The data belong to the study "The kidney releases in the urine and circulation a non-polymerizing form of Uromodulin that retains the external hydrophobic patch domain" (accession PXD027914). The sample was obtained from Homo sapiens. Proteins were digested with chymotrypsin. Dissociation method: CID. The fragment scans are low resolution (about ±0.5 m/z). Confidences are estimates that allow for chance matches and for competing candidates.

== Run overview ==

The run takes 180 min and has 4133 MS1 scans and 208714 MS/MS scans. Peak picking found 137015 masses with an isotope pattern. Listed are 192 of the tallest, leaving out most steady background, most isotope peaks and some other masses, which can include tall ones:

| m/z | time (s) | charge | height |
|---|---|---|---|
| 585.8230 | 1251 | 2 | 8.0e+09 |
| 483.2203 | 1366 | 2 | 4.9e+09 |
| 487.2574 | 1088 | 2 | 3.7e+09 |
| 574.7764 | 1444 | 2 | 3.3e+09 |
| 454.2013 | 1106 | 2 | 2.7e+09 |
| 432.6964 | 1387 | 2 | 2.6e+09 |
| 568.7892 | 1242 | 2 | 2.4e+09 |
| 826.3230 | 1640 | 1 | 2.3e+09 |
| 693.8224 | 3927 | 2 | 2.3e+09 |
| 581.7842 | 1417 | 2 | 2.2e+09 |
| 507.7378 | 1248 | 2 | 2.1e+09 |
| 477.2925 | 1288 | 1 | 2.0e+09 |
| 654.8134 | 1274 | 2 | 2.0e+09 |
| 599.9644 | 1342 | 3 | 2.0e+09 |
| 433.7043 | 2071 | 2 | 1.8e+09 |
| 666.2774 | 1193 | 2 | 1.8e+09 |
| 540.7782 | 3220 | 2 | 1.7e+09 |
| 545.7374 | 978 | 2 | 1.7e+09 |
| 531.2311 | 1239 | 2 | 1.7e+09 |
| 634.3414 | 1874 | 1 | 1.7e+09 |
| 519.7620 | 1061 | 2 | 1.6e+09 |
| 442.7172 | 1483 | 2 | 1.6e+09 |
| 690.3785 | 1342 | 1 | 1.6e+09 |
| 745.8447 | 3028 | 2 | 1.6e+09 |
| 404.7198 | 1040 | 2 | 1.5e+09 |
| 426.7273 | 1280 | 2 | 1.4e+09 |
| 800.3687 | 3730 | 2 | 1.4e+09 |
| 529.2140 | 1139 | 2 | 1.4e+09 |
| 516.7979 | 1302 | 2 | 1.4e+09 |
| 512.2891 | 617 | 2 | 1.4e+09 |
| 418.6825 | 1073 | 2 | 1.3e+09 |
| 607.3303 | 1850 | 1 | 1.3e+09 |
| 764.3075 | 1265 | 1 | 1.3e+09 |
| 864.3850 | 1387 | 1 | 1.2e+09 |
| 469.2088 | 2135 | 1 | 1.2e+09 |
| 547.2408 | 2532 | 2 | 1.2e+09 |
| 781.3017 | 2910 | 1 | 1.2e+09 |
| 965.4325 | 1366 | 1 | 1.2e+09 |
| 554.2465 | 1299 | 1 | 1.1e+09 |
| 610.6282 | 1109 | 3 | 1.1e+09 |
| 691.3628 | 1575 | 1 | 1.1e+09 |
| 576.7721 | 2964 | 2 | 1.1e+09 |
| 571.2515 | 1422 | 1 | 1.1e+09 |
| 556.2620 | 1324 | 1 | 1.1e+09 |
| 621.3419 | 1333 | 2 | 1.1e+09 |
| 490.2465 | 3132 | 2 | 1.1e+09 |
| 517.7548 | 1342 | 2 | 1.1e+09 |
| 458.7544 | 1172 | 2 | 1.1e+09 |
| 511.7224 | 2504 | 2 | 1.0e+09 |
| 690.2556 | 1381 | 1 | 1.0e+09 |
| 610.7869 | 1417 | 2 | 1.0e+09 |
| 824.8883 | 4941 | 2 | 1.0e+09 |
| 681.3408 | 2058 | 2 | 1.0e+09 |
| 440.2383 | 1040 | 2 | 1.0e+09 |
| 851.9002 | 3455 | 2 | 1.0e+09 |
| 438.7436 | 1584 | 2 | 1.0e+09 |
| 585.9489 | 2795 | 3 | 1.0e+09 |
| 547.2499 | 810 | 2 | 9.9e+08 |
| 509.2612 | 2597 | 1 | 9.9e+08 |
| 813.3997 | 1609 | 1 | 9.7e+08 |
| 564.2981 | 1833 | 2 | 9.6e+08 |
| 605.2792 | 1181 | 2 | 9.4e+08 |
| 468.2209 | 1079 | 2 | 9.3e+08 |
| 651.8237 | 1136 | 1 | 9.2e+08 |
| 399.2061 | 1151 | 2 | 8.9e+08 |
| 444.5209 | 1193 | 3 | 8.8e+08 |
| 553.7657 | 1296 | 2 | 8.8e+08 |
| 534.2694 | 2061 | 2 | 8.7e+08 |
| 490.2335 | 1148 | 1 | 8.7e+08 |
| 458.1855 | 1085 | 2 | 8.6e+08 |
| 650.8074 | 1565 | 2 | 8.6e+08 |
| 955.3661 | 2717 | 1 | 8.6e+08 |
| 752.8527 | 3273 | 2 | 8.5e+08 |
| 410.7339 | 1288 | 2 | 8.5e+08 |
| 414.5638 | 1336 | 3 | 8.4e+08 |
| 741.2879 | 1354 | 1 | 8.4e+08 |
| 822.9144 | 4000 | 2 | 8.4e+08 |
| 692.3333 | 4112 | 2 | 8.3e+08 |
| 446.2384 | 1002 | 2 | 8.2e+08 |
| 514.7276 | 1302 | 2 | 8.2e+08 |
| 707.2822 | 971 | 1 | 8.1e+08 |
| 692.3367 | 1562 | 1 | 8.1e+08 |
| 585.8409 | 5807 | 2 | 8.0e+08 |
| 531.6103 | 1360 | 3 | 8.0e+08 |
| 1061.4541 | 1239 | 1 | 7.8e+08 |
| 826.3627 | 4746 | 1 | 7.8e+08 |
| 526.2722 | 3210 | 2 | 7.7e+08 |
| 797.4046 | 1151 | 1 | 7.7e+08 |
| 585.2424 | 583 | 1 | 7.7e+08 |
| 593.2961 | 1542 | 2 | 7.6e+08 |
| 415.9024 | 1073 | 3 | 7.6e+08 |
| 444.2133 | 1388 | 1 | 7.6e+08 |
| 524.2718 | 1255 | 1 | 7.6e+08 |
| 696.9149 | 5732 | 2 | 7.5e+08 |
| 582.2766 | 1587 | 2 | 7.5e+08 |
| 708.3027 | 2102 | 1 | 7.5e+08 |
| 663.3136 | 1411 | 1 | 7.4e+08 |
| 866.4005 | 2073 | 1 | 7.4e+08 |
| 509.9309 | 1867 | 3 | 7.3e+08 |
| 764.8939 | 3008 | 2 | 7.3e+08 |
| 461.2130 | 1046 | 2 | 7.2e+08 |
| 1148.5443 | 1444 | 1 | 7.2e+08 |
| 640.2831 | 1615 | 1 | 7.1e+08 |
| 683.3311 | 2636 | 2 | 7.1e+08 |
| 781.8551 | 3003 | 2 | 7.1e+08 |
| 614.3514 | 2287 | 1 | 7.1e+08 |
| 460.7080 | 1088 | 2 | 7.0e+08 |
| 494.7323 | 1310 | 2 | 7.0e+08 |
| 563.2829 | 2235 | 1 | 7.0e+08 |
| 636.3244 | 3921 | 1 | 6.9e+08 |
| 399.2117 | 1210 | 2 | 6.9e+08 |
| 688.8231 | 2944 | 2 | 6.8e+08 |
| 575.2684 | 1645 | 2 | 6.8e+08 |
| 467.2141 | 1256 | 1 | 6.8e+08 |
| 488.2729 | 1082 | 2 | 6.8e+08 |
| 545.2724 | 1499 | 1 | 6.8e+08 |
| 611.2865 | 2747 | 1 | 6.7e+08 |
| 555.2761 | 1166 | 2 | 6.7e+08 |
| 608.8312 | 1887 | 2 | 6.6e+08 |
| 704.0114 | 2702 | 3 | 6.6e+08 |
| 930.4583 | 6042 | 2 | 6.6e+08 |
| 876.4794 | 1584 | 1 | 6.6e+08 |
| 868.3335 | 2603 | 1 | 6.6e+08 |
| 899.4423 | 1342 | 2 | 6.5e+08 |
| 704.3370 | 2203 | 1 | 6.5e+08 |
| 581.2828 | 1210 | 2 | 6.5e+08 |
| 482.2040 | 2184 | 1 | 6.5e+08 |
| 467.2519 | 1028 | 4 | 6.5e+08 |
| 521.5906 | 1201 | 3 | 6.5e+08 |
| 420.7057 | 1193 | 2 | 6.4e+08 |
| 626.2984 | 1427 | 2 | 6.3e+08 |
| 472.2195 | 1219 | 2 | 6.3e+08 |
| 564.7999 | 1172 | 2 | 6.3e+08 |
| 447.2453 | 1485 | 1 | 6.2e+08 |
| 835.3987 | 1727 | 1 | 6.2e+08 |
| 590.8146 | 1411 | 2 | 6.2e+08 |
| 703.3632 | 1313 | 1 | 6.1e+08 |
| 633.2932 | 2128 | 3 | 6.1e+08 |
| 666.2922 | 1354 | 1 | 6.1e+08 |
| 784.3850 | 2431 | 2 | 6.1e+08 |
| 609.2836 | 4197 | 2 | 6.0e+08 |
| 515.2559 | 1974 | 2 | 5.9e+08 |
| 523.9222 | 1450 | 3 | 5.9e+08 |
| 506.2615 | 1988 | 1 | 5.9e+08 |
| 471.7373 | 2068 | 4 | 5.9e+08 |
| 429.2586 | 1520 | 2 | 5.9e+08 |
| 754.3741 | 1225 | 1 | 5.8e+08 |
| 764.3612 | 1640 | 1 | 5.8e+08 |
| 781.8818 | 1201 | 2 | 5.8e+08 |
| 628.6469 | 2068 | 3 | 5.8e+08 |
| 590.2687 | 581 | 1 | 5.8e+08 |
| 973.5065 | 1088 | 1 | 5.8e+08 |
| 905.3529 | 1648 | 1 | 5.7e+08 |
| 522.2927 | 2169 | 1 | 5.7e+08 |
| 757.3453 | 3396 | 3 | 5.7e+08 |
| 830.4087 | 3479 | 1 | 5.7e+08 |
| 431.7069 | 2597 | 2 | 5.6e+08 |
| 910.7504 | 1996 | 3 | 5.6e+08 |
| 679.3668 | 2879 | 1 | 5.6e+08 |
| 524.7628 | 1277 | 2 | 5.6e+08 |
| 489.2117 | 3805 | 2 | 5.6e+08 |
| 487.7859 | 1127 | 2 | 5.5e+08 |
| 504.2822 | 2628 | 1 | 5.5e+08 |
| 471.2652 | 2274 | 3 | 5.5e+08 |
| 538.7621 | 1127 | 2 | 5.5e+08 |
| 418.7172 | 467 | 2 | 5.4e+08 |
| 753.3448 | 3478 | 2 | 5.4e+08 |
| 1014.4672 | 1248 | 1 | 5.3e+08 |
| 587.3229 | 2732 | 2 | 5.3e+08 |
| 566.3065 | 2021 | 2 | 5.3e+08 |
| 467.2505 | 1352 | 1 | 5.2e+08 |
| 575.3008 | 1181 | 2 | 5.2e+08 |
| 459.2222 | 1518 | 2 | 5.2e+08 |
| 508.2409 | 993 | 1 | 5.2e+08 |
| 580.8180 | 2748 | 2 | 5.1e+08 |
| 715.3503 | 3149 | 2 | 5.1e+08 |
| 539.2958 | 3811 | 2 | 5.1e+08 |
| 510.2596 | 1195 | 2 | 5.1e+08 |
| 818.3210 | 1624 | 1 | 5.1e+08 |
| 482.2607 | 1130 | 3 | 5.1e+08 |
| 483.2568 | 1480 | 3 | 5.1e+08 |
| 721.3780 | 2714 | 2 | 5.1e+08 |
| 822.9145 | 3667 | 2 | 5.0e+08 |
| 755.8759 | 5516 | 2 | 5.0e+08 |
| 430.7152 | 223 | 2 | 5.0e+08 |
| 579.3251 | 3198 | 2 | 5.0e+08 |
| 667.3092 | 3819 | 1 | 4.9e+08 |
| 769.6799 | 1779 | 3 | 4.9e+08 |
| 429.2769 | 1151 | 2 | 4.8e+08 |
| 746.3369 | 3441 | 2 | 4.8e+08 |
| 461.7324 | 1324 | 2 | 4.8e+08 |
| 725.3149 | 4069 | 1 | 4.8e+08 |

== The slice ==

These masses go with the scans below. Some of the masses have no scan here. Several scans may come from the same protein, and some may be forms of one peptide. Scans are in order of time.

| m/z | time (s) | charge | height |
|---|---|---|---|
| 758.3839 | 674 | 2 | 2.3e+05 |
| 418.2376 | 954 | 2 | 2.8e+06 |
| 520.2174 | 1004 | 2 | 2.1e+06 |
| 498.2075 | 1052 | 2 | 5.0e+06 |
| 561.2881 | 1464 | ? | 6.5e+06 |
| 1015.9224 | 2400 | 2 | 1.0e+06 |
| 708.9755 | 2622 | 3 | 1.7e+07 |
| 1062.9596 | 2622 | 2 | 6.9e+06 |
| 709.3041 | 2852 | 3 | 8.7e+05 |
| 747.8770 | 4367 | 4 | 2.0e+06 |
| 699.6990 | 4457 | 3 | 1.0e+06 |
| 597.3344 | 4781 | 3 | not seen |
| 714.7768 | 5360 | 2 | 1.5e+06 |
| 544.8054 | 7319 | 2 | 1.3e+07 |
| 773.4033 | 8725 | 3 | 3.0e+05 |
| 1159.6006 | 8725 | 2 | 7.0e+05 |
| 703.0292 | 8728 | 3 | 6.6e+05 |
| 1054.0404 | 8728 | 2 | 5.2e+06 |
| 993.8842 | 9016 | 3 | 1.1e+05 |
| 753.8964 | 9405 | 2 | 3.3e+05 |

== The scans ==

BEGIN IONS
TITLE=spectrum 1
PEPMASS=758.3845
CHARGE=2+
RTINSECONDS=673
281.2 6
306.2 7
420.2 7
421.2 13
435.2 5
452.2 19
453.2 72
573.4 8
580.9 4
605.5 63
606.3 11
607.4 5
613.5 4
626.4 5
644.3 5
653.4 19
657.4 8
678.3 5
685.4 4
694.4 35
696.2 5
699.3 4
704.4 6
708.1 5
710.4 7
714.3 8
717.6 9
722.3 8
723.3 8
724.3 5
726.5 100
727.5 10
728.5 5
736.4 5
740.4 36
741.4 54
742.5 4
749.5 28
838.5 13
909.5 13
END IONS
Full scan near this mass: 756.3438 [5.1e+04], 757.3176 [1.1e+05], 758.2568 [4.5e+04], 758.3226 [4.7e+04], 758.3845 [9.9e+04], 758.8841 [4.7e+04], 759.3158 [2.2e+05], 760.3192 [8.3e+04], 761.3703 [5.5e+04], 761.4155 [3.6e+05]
Peak identities: 573.4 y6 | 710.4 y7 +H | 838.5 y9 +GA | 909.5 y10 +A | 657.4 y13++ +M(ox)EK | 708.1 y14++ +T | 678.3 b6 | 749.5 prec-H2O++
Potential peptides: {"TTM(ox)EKAGAHLQGGAK": 0.90}
Protein: Glyceraldehyde-3-phosphate dehydrogenase (GAPDH, P04406)

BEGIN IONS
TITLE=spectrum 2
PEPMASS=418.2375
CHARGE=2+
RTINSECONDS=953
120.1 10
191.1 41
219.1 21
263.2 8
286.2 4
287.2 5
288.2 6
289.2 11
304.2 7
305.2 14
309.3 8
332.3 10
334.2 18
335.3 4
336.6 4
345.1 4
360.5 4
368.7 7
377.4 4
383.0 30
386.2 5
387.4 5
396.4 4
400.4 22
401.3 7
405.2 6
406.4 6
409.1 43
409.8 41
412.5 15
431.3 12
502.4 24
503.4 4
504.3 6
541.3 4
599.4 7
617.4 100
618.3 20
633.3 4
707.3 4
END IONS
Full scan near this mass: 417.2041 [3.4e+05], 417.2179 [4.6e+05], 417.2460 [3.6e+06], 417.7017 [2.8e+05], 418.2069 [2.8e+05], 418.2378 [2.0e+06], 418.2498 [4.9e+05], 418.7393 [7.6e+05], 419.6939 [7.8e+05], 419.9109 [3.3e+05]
Peak identities: 332.3 y3 +KGK | 431.3 y4 +V | 502.4 y5 +A | 617.4 y6 +D | 309.3 y6++ | 383.0 y7++ +F | 219.1 b2 +AF | 334.2 b3 +D | 405.2 b4 +A | 504.3 b5 +V | 599.4 y6-H2O | 191.1 a2 | 409.1 prec-H2O++ | 120.1 immonium F | 503.4 y5 M+1 | 618.3 y6 M+1
Potential peptides: {"AFDAVKGK": 0.99}
Protein: Protein AMBP (AMBP, P02760)

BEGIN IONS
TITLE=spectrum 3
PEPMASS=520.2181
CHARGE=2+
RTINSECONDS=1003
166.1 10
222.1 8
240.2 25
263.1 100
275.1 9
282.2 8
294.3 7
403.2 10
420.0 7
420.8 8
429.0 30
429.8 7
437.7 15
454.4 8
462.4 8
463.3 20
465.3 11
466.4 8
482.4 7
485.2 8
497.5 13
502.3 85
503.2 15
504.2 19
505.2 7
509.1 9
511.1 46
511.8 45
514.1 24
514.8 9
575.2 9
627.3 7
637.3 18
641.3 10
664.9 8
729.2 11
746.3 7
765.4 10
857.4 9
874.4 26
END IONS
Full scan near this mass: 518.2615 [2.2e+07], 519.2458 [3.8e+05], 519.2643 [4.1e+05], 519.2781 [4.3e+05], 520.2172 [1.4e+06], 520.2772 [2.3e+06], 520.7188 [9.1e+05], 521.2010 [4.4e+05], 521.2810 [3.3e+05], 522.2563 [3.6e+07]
Peak identities: 166.1 y1 +F | 294.3 y2 +K | 465.3 y4 +GN | 637.3 y6 +GN(deam) | 765.4 y7 +Q | 463.3 y8++ +C(cam) | 275.1 b3 +GGC(cam) | 403.2 b4 +Q | 575.2 b6 +GN(deam) | 746.3 b8 +GN | 874.4 b9 +K | 437.7 b9++ | 729.2 b8-NH3 | 857.4 b9-NH3 | 511.1 prec-H2O++
Potential peptides: {"GGC(cam)QGN(deam)GNKF": 0.98}
Protein: Protein AMBP (AMBP, P02760)

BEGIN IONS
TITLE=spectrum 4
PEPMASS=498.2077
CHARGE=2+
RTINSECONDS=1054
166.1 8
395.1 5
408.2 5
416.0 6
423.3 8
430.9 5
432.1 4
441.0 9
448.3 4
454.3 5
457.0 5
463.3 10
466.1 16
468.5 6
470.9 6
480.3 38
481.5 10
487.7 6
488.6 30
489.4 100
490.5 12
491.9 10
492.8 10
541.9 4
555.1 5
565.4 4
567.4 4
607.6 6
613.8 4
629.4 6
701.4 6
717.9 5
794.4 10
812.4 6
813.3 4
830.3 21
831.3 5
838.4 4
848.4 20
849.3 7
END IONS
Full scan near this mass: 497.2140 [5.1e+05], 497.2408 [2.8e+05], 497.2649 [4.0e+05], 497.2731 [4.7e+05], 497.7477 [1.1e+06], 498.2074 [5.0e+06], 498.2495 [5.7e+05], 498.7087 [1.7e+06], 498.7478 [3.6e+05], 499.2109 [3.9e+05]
Peak identities: 166.1 y1 +F | 441.0 y4 +SST | 794.4 y7 +DTH | 555.1 b5 | 830.3 b8 +SST | 423.3 y4-H2O | 812.4 b8-H2O | 701.4 a7 | 489.4 prec-H2O++ | 831.3 b8 M+1
Potential peptides: {"NSDTHSSTF": 0.60, "none of these": 0.40}
Protein: Glyceraldehyde-3-phosphate dehydrogenase (GAPDH, P04406), if the peptide is right

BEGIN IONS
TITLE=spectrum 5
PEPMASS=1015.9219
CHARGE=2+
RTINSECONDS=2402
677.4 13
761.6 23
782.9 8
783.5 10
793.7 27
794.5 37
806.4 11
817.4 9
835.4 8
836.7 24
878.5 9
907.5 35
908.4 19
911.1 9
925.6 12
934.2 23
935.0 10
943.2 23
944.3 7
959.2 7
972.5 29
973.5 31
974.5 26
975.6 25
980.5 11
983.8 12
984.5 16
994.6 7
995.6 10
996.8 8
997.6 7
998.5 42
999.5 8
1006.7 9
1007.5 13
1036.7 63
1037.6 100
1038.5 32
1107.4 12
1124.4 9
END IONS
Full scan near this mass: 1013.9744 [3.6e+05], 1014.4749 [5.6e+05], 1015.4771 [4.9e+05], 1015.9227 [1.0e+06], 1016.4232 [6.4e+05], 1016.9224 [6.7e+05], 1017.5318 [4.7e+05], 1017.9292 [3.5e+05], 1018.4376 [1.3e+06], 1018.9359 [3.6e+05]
Peak identities: 677.4 y5 | 806.4 y6 +E | 907.5 y7 +T | 1006.7 y8 +V | 959.2 y16++ | 1124.4 b11 | 1107.4 b11-NH3 | 908.4 y7 M+1
Potential peptides: {"GGC(cam)M(ox)GNGNNFVTEKEC(cam)LQ": 0.90}
Protein: Protein AMBP (AMBP, P02760)

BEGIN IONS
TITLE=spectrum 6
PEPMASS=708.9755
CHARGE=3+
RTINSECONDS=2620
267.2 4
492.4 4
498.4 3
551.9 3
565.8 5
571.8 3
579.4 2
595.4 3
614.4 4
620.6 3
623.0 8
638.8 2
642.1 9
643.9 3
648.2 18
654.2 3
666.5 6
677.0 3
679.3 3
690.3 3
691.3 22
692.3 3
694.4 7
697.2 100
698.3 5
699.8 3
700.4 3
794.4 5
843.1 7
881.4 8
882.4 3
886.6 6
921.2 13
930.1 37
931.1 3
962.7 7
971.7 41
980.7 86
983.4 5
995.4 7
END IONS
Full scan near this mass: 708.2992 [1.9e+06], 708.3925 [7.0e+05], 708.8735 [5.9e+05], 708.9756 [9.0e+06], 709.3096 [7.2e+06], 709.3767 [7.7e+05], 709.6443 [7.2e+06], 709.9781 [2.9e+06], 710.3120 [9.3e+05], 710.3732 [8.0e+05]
Peak identities: 267.2 y2 +TF | 679.3 y6 | 794.4 y7 +D | 881.4 y8 +S | 995.4 y9 +N | 498.4 y9++ | 571.8 y10++ +F | 595.4 b5 | 694.4 b6 +V | 983.4 b9 +SSD | 492.4 b9++ | 565.8 b10++ +F | 623.0 b11++ +N | 843.1 b15++ | 886.6 b16++ +S | 930.1 b17++ +S | 980.7 b18++ +T | 921.2 b17-H2O++ | 971.7 b18-H2O++ | 882.4 y8 M+1
Potential peptides: {"TEHQVVSSDFNSDTHSSTF": 0.99}
Protein: Glyceraldehyde-3-phosphate dehydrogenase (GAPDH, P04406)

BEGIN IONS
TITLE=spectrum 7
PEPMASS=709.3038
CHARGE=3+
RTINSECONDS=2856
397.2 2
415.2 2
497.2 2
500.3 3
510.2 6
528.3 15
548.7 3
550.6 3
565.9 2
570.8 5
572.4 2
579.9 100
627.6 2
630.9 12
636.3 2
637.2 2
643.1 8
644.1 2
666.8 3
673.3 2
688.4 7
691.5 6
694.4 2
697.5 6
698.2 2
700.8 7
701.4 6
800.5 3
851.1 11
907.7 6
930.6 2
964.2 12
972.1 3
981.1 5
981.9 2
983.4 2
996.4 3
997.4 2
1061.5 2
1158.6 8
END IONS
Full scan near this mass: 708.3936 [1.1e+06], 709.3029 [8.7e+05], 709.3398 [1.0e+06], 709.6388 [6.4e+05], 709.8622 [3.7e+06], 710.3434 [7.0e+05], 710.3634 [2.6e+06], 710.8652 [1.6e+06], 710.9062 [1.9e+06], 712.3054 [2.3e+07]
Compared with scan 6, this peptide measures about 0.98 Da heavier. The peaks in common include scan 6's b6, b9 and b18++.
Peak identities: 996.4 y9 | 694.4 b6 | 983.4 b9 +SSD | 666.8 b12++ +FN(deam)S | 930.6 b17++ | 981.1 b18++ +T | 997.4 y9 M+1
Potential peptides: {"TEHQVVSSDFN(deam)SDTHSSTF": 0.85, "none of these": 0.15}
Protein: Glyceraldehyde-3-phosphate dehydrogenase (GAPDH, P04406)

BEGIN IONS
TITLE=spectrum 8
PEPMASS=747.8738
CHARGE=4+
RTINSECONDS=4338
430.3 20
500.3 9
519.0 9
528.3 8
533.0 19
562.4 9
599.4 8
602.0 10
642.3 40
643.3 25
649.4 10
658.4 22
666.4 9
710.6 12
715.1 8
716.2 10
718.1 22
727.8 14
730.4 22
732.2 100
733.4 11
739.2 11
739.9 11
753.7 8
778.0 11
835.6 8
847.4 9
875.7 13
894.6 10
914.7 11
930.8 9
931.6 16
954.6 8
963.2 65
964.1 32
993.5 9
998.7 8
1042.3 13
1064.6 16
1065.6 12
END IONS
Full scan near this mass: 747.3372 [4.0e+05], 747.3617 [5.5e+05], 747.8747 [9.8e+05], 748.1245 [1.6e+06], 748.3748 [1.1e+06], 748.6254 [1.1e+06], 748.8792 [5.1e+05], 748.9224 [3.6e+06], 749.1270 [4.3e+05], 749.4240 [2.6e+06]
Peak identities: 993.5 y8 | 778.0 y13++ | 835.6 y14++ +D | 914.7 y16++ +SA | 963.2 y17++ +P | 642.3 y17+++ | 1042.3 y19++ +SA | 1064.6 b11 | 533.0 b11++ | 718.1 b15++ | 753.7 b16++ +A | 875.7 b18++ +PM(ox) | 998.7 b20++ or y18++ | 1065.6 b11 M+1
Potential peptides: {"(pyro)-QGGAKRVIISAPSADAPM(ox)FVM(ox)GVNHEKY": 0.90}
Protein: Glyceraldehyde-3-phosphate dehydrogenase (GAPDH, P04406)

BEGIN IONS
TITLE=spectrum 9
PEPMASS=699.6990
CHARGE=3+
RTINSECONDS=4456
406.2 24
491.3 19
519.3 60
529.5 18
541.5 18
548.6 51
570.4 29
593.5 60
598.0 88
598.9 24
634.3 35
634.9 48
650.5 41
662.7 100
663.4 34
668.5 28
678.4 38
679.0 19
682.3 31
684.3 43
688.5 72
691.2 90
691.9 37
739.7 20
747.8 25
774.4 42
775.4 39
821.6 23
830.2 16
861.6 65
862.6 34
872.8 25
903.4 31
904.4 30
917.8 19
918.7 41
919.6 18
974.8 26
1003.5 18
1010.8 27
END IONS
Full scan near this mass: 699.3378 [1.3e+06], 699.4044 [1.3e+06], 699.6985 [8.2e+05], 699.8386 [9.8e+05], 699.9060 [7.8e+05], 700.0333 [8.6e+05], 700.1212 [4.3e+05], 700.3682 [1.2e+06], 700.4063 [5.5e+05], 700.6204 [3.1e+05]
Peak identities: 774.4 y7 | 903.4 y8 +E | 548.6 b10++ | 598.0 b11++ +V | 662.7 b12++ +E | 691.2 b13++ +G | 747.8 b14++ +L
Potential peptides: {"AKVIHDNFGIVEGLM(ox)TTVH": 0.90}
Protein: Glyceraldehyde-3-phosphate dehydrogenase (GAPDH, P04406)

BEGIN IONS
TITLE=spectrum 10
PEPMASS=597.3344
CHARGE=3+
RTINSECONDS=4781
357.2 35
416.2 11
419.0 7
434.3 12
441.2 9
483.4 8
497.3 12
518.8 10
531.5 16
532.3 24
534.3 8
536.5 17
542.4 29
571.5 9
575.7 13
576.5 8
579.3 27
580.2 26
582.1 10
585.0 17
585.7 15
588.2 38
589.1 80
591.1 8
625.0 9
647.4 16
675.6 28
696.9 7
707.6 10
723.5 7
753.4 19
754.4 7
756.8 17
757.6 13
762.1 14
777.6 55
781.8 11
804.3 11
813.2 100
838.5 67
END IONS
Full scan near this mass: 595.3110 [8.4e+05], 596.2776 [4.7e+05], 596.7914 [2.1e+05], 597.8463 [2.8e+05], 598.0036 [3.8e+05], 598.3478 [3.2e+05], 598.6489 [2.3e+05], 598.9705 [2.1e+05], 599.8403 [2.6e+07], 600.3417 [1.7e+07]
Peak identities: 441.2 y4 | 534.3 y10++ | 647.4 y12++ +PE | 753.4 y14++ +VI | 497.3 b5 | 723.5 b7 +PE | 419.0 b8++ +L | 625.0 b12++ | 675.6 b13++ +T | 777.6 b15++ +GM(ox) | 813.2 b16++ +A | 542.4 y5 or b16+++
Potential peptides: {"VGKVIPELNGKLTGM(ox)AF": 0.99}
Protein: Glyceraldehyde-3-phosphate dehydrogenase (GAPDH, P04406)

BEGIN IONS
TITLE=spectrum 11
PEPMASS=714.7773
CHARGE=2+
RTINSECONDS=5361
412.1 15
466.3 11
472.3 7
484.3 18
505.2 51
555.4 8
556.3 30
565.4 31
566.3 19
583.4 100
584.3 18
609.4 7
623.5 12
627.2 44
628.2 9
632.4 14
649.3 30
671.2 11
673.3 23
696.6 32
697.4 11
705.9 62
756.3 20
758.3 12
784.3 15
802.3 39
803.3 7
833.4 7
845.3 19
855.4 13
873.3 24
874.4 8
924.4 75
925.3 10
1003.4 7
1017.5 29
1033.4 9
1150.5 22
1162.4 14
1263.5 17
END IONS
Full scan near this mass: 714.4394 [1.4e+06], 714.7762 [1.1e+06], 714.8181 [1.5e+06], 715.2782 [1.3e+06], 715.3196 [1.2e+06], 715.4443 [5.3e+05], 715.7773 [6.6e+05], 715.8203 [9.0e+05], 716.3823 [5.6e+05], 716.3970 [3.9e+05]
Peak identities: 627.2 y5 | 758.3 y6 +M | 845.3 y7 +S | 1003.4 y9 +GT | 584.3 b5 | 671.2 b6 +S | 802.3 b7 +M | 873.3 b8 +A | 1033.4 b9 +C(cam) | 1162.4 b10 +E | 1263.5 b11 +T | 609.4 y5-H2O | 466.3 b4-NH3 | 784.3 b7-H2O | 855.4 b8-H2O | 556.3 y4 or a5 | 705.9 prec-H2O++ | 628.2 y5 M+1 | 803.3 b7 M+1 | 874.4 b8 M+1
Potential peptides: {"FYN(deam)GTSMAC(cam)ETF": 0.90}
Protein: Protein AMBP (AMBP, P02760)

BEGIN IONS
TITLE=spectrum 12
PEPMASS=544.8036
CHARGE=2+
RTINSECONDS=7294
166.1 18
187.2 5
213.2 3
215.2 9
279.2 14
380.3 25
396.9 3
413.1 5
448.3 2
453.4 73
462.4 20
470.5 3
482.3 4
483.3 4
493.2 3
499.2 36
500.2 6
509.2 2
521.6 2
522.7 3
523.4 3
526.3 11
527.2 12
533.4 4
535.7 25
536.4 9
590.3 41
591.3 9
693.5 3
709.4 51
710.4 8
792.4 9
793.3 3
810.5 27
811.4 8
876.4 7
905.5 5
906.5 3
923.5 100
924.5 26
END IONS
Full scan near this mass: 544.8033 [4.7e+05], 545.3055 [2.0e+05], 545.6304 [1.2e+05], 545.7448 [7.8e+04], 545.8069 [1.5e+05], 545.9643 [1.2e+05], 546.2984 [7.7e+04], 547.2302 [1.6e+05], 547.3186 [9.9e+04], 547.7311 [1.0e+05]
Peak identities: 166.1 y1 +F | 279.2 y2 +I | 380.3 y3 +T | 493.2 y4 +I | 590.3 y5 +P | 876.4 y8 +N(deam)GN | 213.2 b2 +VI | 499.2 b5 +N(deam)GN | 709.4 b7 +PI | 810.5 b8 +T | 923.5 b9 +I | 482.3 b5-NH3 | 792.4 b8-H2O | 905.5 b9-H2O | 535.7 prec-H2O++ | 500.2 b5 M+1 | 591.3 y5 M+1 | 710.4 b7 M+1 | 811.4 b8 M+1 | 924.5 b9 M+1
Potential peptides: {"VIN(deam)GNPITIF": 0.85, "VINGN(deam)PITIF": 0.10}
These differ only in where the modification sits.
Protein: Glyceraldehyde-3-phosphate dehydrogenase (GAPDH, P04406)

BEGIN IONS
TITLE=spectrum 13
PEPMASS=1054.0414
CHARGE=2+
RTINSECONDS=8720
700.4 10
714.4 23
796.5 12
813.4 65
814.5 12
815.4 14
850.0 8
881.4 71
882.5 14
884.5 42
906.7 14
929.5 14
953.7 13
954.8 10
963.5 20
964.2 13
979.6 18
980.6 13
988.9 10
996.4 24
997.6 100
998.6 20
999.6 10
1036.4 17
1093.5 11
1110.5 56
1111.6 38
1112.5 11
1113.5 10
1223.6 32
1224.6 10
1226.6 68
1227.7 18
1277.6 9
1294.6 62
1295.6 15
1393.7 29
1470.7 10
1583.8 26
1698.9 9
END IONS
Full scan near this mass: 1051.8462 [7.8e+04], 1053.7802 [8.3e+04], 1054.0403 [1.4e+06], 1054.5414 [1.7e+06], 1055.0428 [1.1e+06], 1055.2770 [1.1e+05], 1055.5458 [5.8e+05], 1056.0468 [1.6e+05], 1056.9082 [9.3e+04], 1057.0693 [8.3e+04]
Peak identities: 881.4 y7 | 996.4 y8 +D | 1110.5 y9 +N | 1223.6 y10 +I | 1294.6 y11 +A | 1393.7 y12 +V | 953.7 y17++ | 714.4 b7 | 813.4 b8 +V | 884.5 b9 +A | 997.6 b10 +I | 1226.6 b12 +ND | 1470.7 b14 +PF | 1583.8 b15 +I | 1698.9 b16 +D | 850.0 b16++ | 906.7 b17++ +L | 963.5 b18++ +N | 1277.6 y11-NH3 | 796.5 b8-NH3 | 979.6 b10-H2O | 1093.5 y9-NH3 or b11-H2O | 814.5 b8 M+1 | 882.5 y7 M+1 | 980.6 b10-H2O M+1 | 998.6 b10 M+1 | 1224.6 y10 M+1 | 1227.7 b12 M+1 | 1295.6 y11 M+1
Potential peptides: {"NSGKVDIVAINDPFIDLNY": 0.99}
Protein: Glyceraldehyde-3-phosphate dehydrogenase (GAPDH, P04406)

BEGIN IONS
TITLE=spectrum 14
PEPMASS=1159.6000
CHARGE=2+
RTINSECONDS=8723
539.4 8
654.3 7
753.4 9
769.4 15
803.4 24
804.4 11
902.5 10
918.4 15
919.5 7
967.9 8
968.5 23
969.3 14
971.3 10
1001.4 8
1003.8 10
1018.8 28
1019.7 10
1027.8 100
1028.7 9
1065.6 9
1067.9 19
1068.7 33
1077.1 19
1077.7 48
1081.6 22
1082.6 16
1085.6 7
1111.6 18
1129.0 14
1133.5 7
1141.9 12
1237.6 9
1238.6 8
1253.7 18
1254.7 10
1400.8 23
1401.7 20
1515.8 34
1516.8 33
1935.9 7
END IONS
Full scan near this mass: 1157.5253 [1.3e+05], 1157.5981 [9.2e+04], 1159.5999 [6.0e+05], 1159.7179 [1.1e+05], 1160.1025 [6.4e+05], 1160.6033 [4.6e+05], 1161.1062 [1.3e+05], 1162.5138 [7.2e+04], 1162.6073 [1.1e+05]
Peak identities: 803.4 y7 | 918.4 y8 +D | 1065.6 y9 +F | 1237.6 y11 +AT | 967.9 y17++ | 1003.8 y18++ +A | 968.5 b10 | 1081.6 b11 +L | 1253.7 b13 +AT | 1400.8 b14 +F | 1515.8 b15 +D | 1027.8 b20++ | 1077.1 b21++ +V | 804.4 y7 M+1 | 969.3 b10 M+1 | 1082.6 b11 M+1 | 1238.6 y11 M+1 | 1254.7 b13 M+1 | 1401.7 b14 M+1 | 1516.8 b15 M+1
Potential peptides: {"IAGAAPTKEELATFDPVDNIVF": 0.99}
Protein: Apolipoprotein M (APOM, O95445)

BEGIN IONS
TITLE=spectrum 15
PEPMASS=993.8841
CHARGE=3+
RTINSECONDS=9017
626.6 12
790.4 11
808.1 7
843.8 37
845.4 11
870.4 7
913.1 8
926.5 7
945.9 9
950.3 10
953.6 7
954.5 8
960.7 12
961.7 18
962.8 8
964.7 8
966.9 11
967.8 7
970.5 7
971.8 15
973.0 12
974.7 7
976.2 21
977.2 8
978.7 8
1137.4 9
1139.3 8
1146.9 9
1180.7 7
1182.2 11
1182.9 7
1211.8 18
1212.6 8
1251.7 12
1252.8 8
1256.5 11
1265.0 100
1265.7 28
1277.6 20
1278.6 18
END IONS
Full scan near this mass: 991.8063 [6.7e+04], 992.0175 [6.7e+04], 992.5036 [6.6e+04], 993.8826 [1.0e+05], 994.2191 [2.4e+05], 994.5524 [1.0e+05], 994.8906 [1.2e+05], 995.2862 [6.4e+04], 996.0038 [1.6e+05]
Peak identities: 1277.6 y12 | 1137.4 y23++ | 1265.0 y26++ +PAS | 843.8 y26+++ | 790.4 b8-H2O | 1278.6 y12 M+1
Potential peptides: {"(pyro)-QNIIPASTGAAKAVGKVIPELNGKLTGMAF": 0.60, "none of these": 0.40}
Protein: Glyceraldehyde-3-phosphate dehydrogenase (GAPDH, P04406), if the peptide is right

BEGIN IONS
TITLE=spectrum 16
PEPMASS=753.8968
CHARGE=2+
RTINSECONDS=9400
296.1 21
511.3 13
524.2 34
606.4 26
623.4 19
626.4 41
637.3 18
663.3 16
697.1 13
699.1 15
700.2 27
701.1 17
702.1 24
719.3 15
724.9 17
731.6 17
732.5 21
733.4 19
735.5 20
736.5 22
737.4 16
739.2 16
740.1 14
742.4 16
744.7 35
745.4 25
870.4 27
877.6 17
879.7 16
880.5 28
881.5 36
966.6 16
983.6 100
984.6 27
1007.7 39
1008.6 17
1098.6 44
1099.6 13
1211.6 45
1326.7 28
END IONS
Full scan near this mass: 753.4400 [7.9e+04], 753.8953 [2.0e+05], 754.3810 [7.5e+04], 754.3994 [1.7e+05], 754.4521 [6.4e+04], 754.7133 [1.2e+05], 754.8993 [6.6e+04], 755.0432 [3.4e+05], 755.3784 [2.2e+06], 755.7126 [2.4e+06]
Relative to scan 13, the neutral mass is about 600.29 Da lighter. The peaks in common include that scan's y7. Shifted by that mass: scan 13's b12 to 626.4 (b6 here), b14 to 870.4 (b8 here), b15 to 983.6 (b9 here), b16 to 1098.6 (b10 here).
Peak identities: 296.1 y2 +NY | 524.2 y4 +DL | 637.3 y5 +I | 881.5 y7 +PF | 511.3 b5 | 626.4 b6 +D | 870.4 b8 +PF | 983.6 b9 +I | 1098.6 b10 +D | 1211.6 b11 +L | 966.6 b9-NH3 | 744.7 prec-H2O++ | 984.6 b9 M+1 | 1099.6 b10 M+1
Potential peptides: {"IVAINDPFIDLNY": 0.99}
Protein: Glyceraldehyde-3-phosphate dehydrogenase (GAPDH, P04406)

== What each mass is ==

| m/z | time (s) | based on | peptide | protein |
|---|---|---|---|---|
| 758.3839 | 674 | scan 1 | TTM(ox)EKAGAHLQGGAK | GAPDH |
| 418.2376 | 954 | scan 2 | AFDAVKGK | AMBP |
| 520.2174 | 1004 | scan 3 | GGC(cam)QGN(deam)GNKF | AMBP |
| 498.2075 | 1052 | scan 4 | NSDTHSSTF (uncertain) | GAPDH, if the peptide is right |
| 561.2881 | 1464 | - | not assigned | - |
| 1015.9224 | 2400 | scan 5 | GGC(cam)M(ox)GNGNNFVTEKEC(cam)LQ | AMBP |
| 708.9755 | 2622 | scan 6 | TEHQVVSSDFNSDTHSSTF | GAPDH |
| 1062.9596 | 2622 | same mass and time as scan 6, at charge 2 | TEHQVVSSDFNSDTHSSTF | GAPDH |
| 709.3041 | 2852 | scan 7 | TEHQVVSSDFN(deam)SDTHSSTF | GAPDH |
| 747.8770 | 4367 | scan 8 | (pyro)-QGGAKRVIISAPSADAPM(ox)FVM(ox)GVNHEKY | GAPDH |
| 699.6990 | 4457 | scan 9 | AKVIHDNFGIVEGLM(ox)TTVH | GAPDH |
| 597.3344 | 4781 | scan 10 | VGKVIPELNGKLTGM(ox)AF | GAPDH |
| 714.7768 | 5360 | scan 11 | FYN(deam)GTSMAC(cam)ETF | AMBP |
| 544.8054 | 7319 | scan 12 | VIN(deam)GNPITIF (site uncertain) | GAPDH |
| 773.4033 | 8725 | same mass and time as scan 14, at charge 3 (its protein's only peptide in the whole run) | IAGAAPTKEELATFDPVDNIVF | APOM (rests on one peptide) |
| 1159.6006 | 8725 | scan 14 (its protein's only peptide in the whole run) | IAGAAPTKEELATFDPVDNIVF | APOM (rests on one peptide) |
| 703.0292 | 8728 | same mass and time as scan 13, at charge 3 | NSGKVDIVAINDPFIDLNY | GAPDH |
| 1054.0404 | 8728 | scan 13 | NSGKVDIVAINDPFIDLNY | GAPDH |
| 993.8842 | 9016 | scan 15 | (pyro)-QNIIPASTGAAKAVGKVIPELNGKLTGMAF (uncertain) | GAPDH, if the peptide is right |
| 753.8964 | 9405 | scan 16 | IVAINDPFIDLNY | GAPDH |

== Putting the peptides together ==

- Scans 1, 6, 7, 8, 9, 10, 12, 13 and 16: 8 peptides of Glyceraldehyde-3-phosphate dehydrogenase (GAPDH, P04406). These scans cover residues 24-42, 68-77, 103-140, 161-179, 217-233 and 277-295 of its 335 residues. Scans 4 and 15 may belong here too.
- Scans 2, 3, 5 and 11: 4 peptides of Protein AMBP (AMBP, P02760). These scans cover residues 248-259, 262-279, 304-311 and 318-327 of its 352 residues.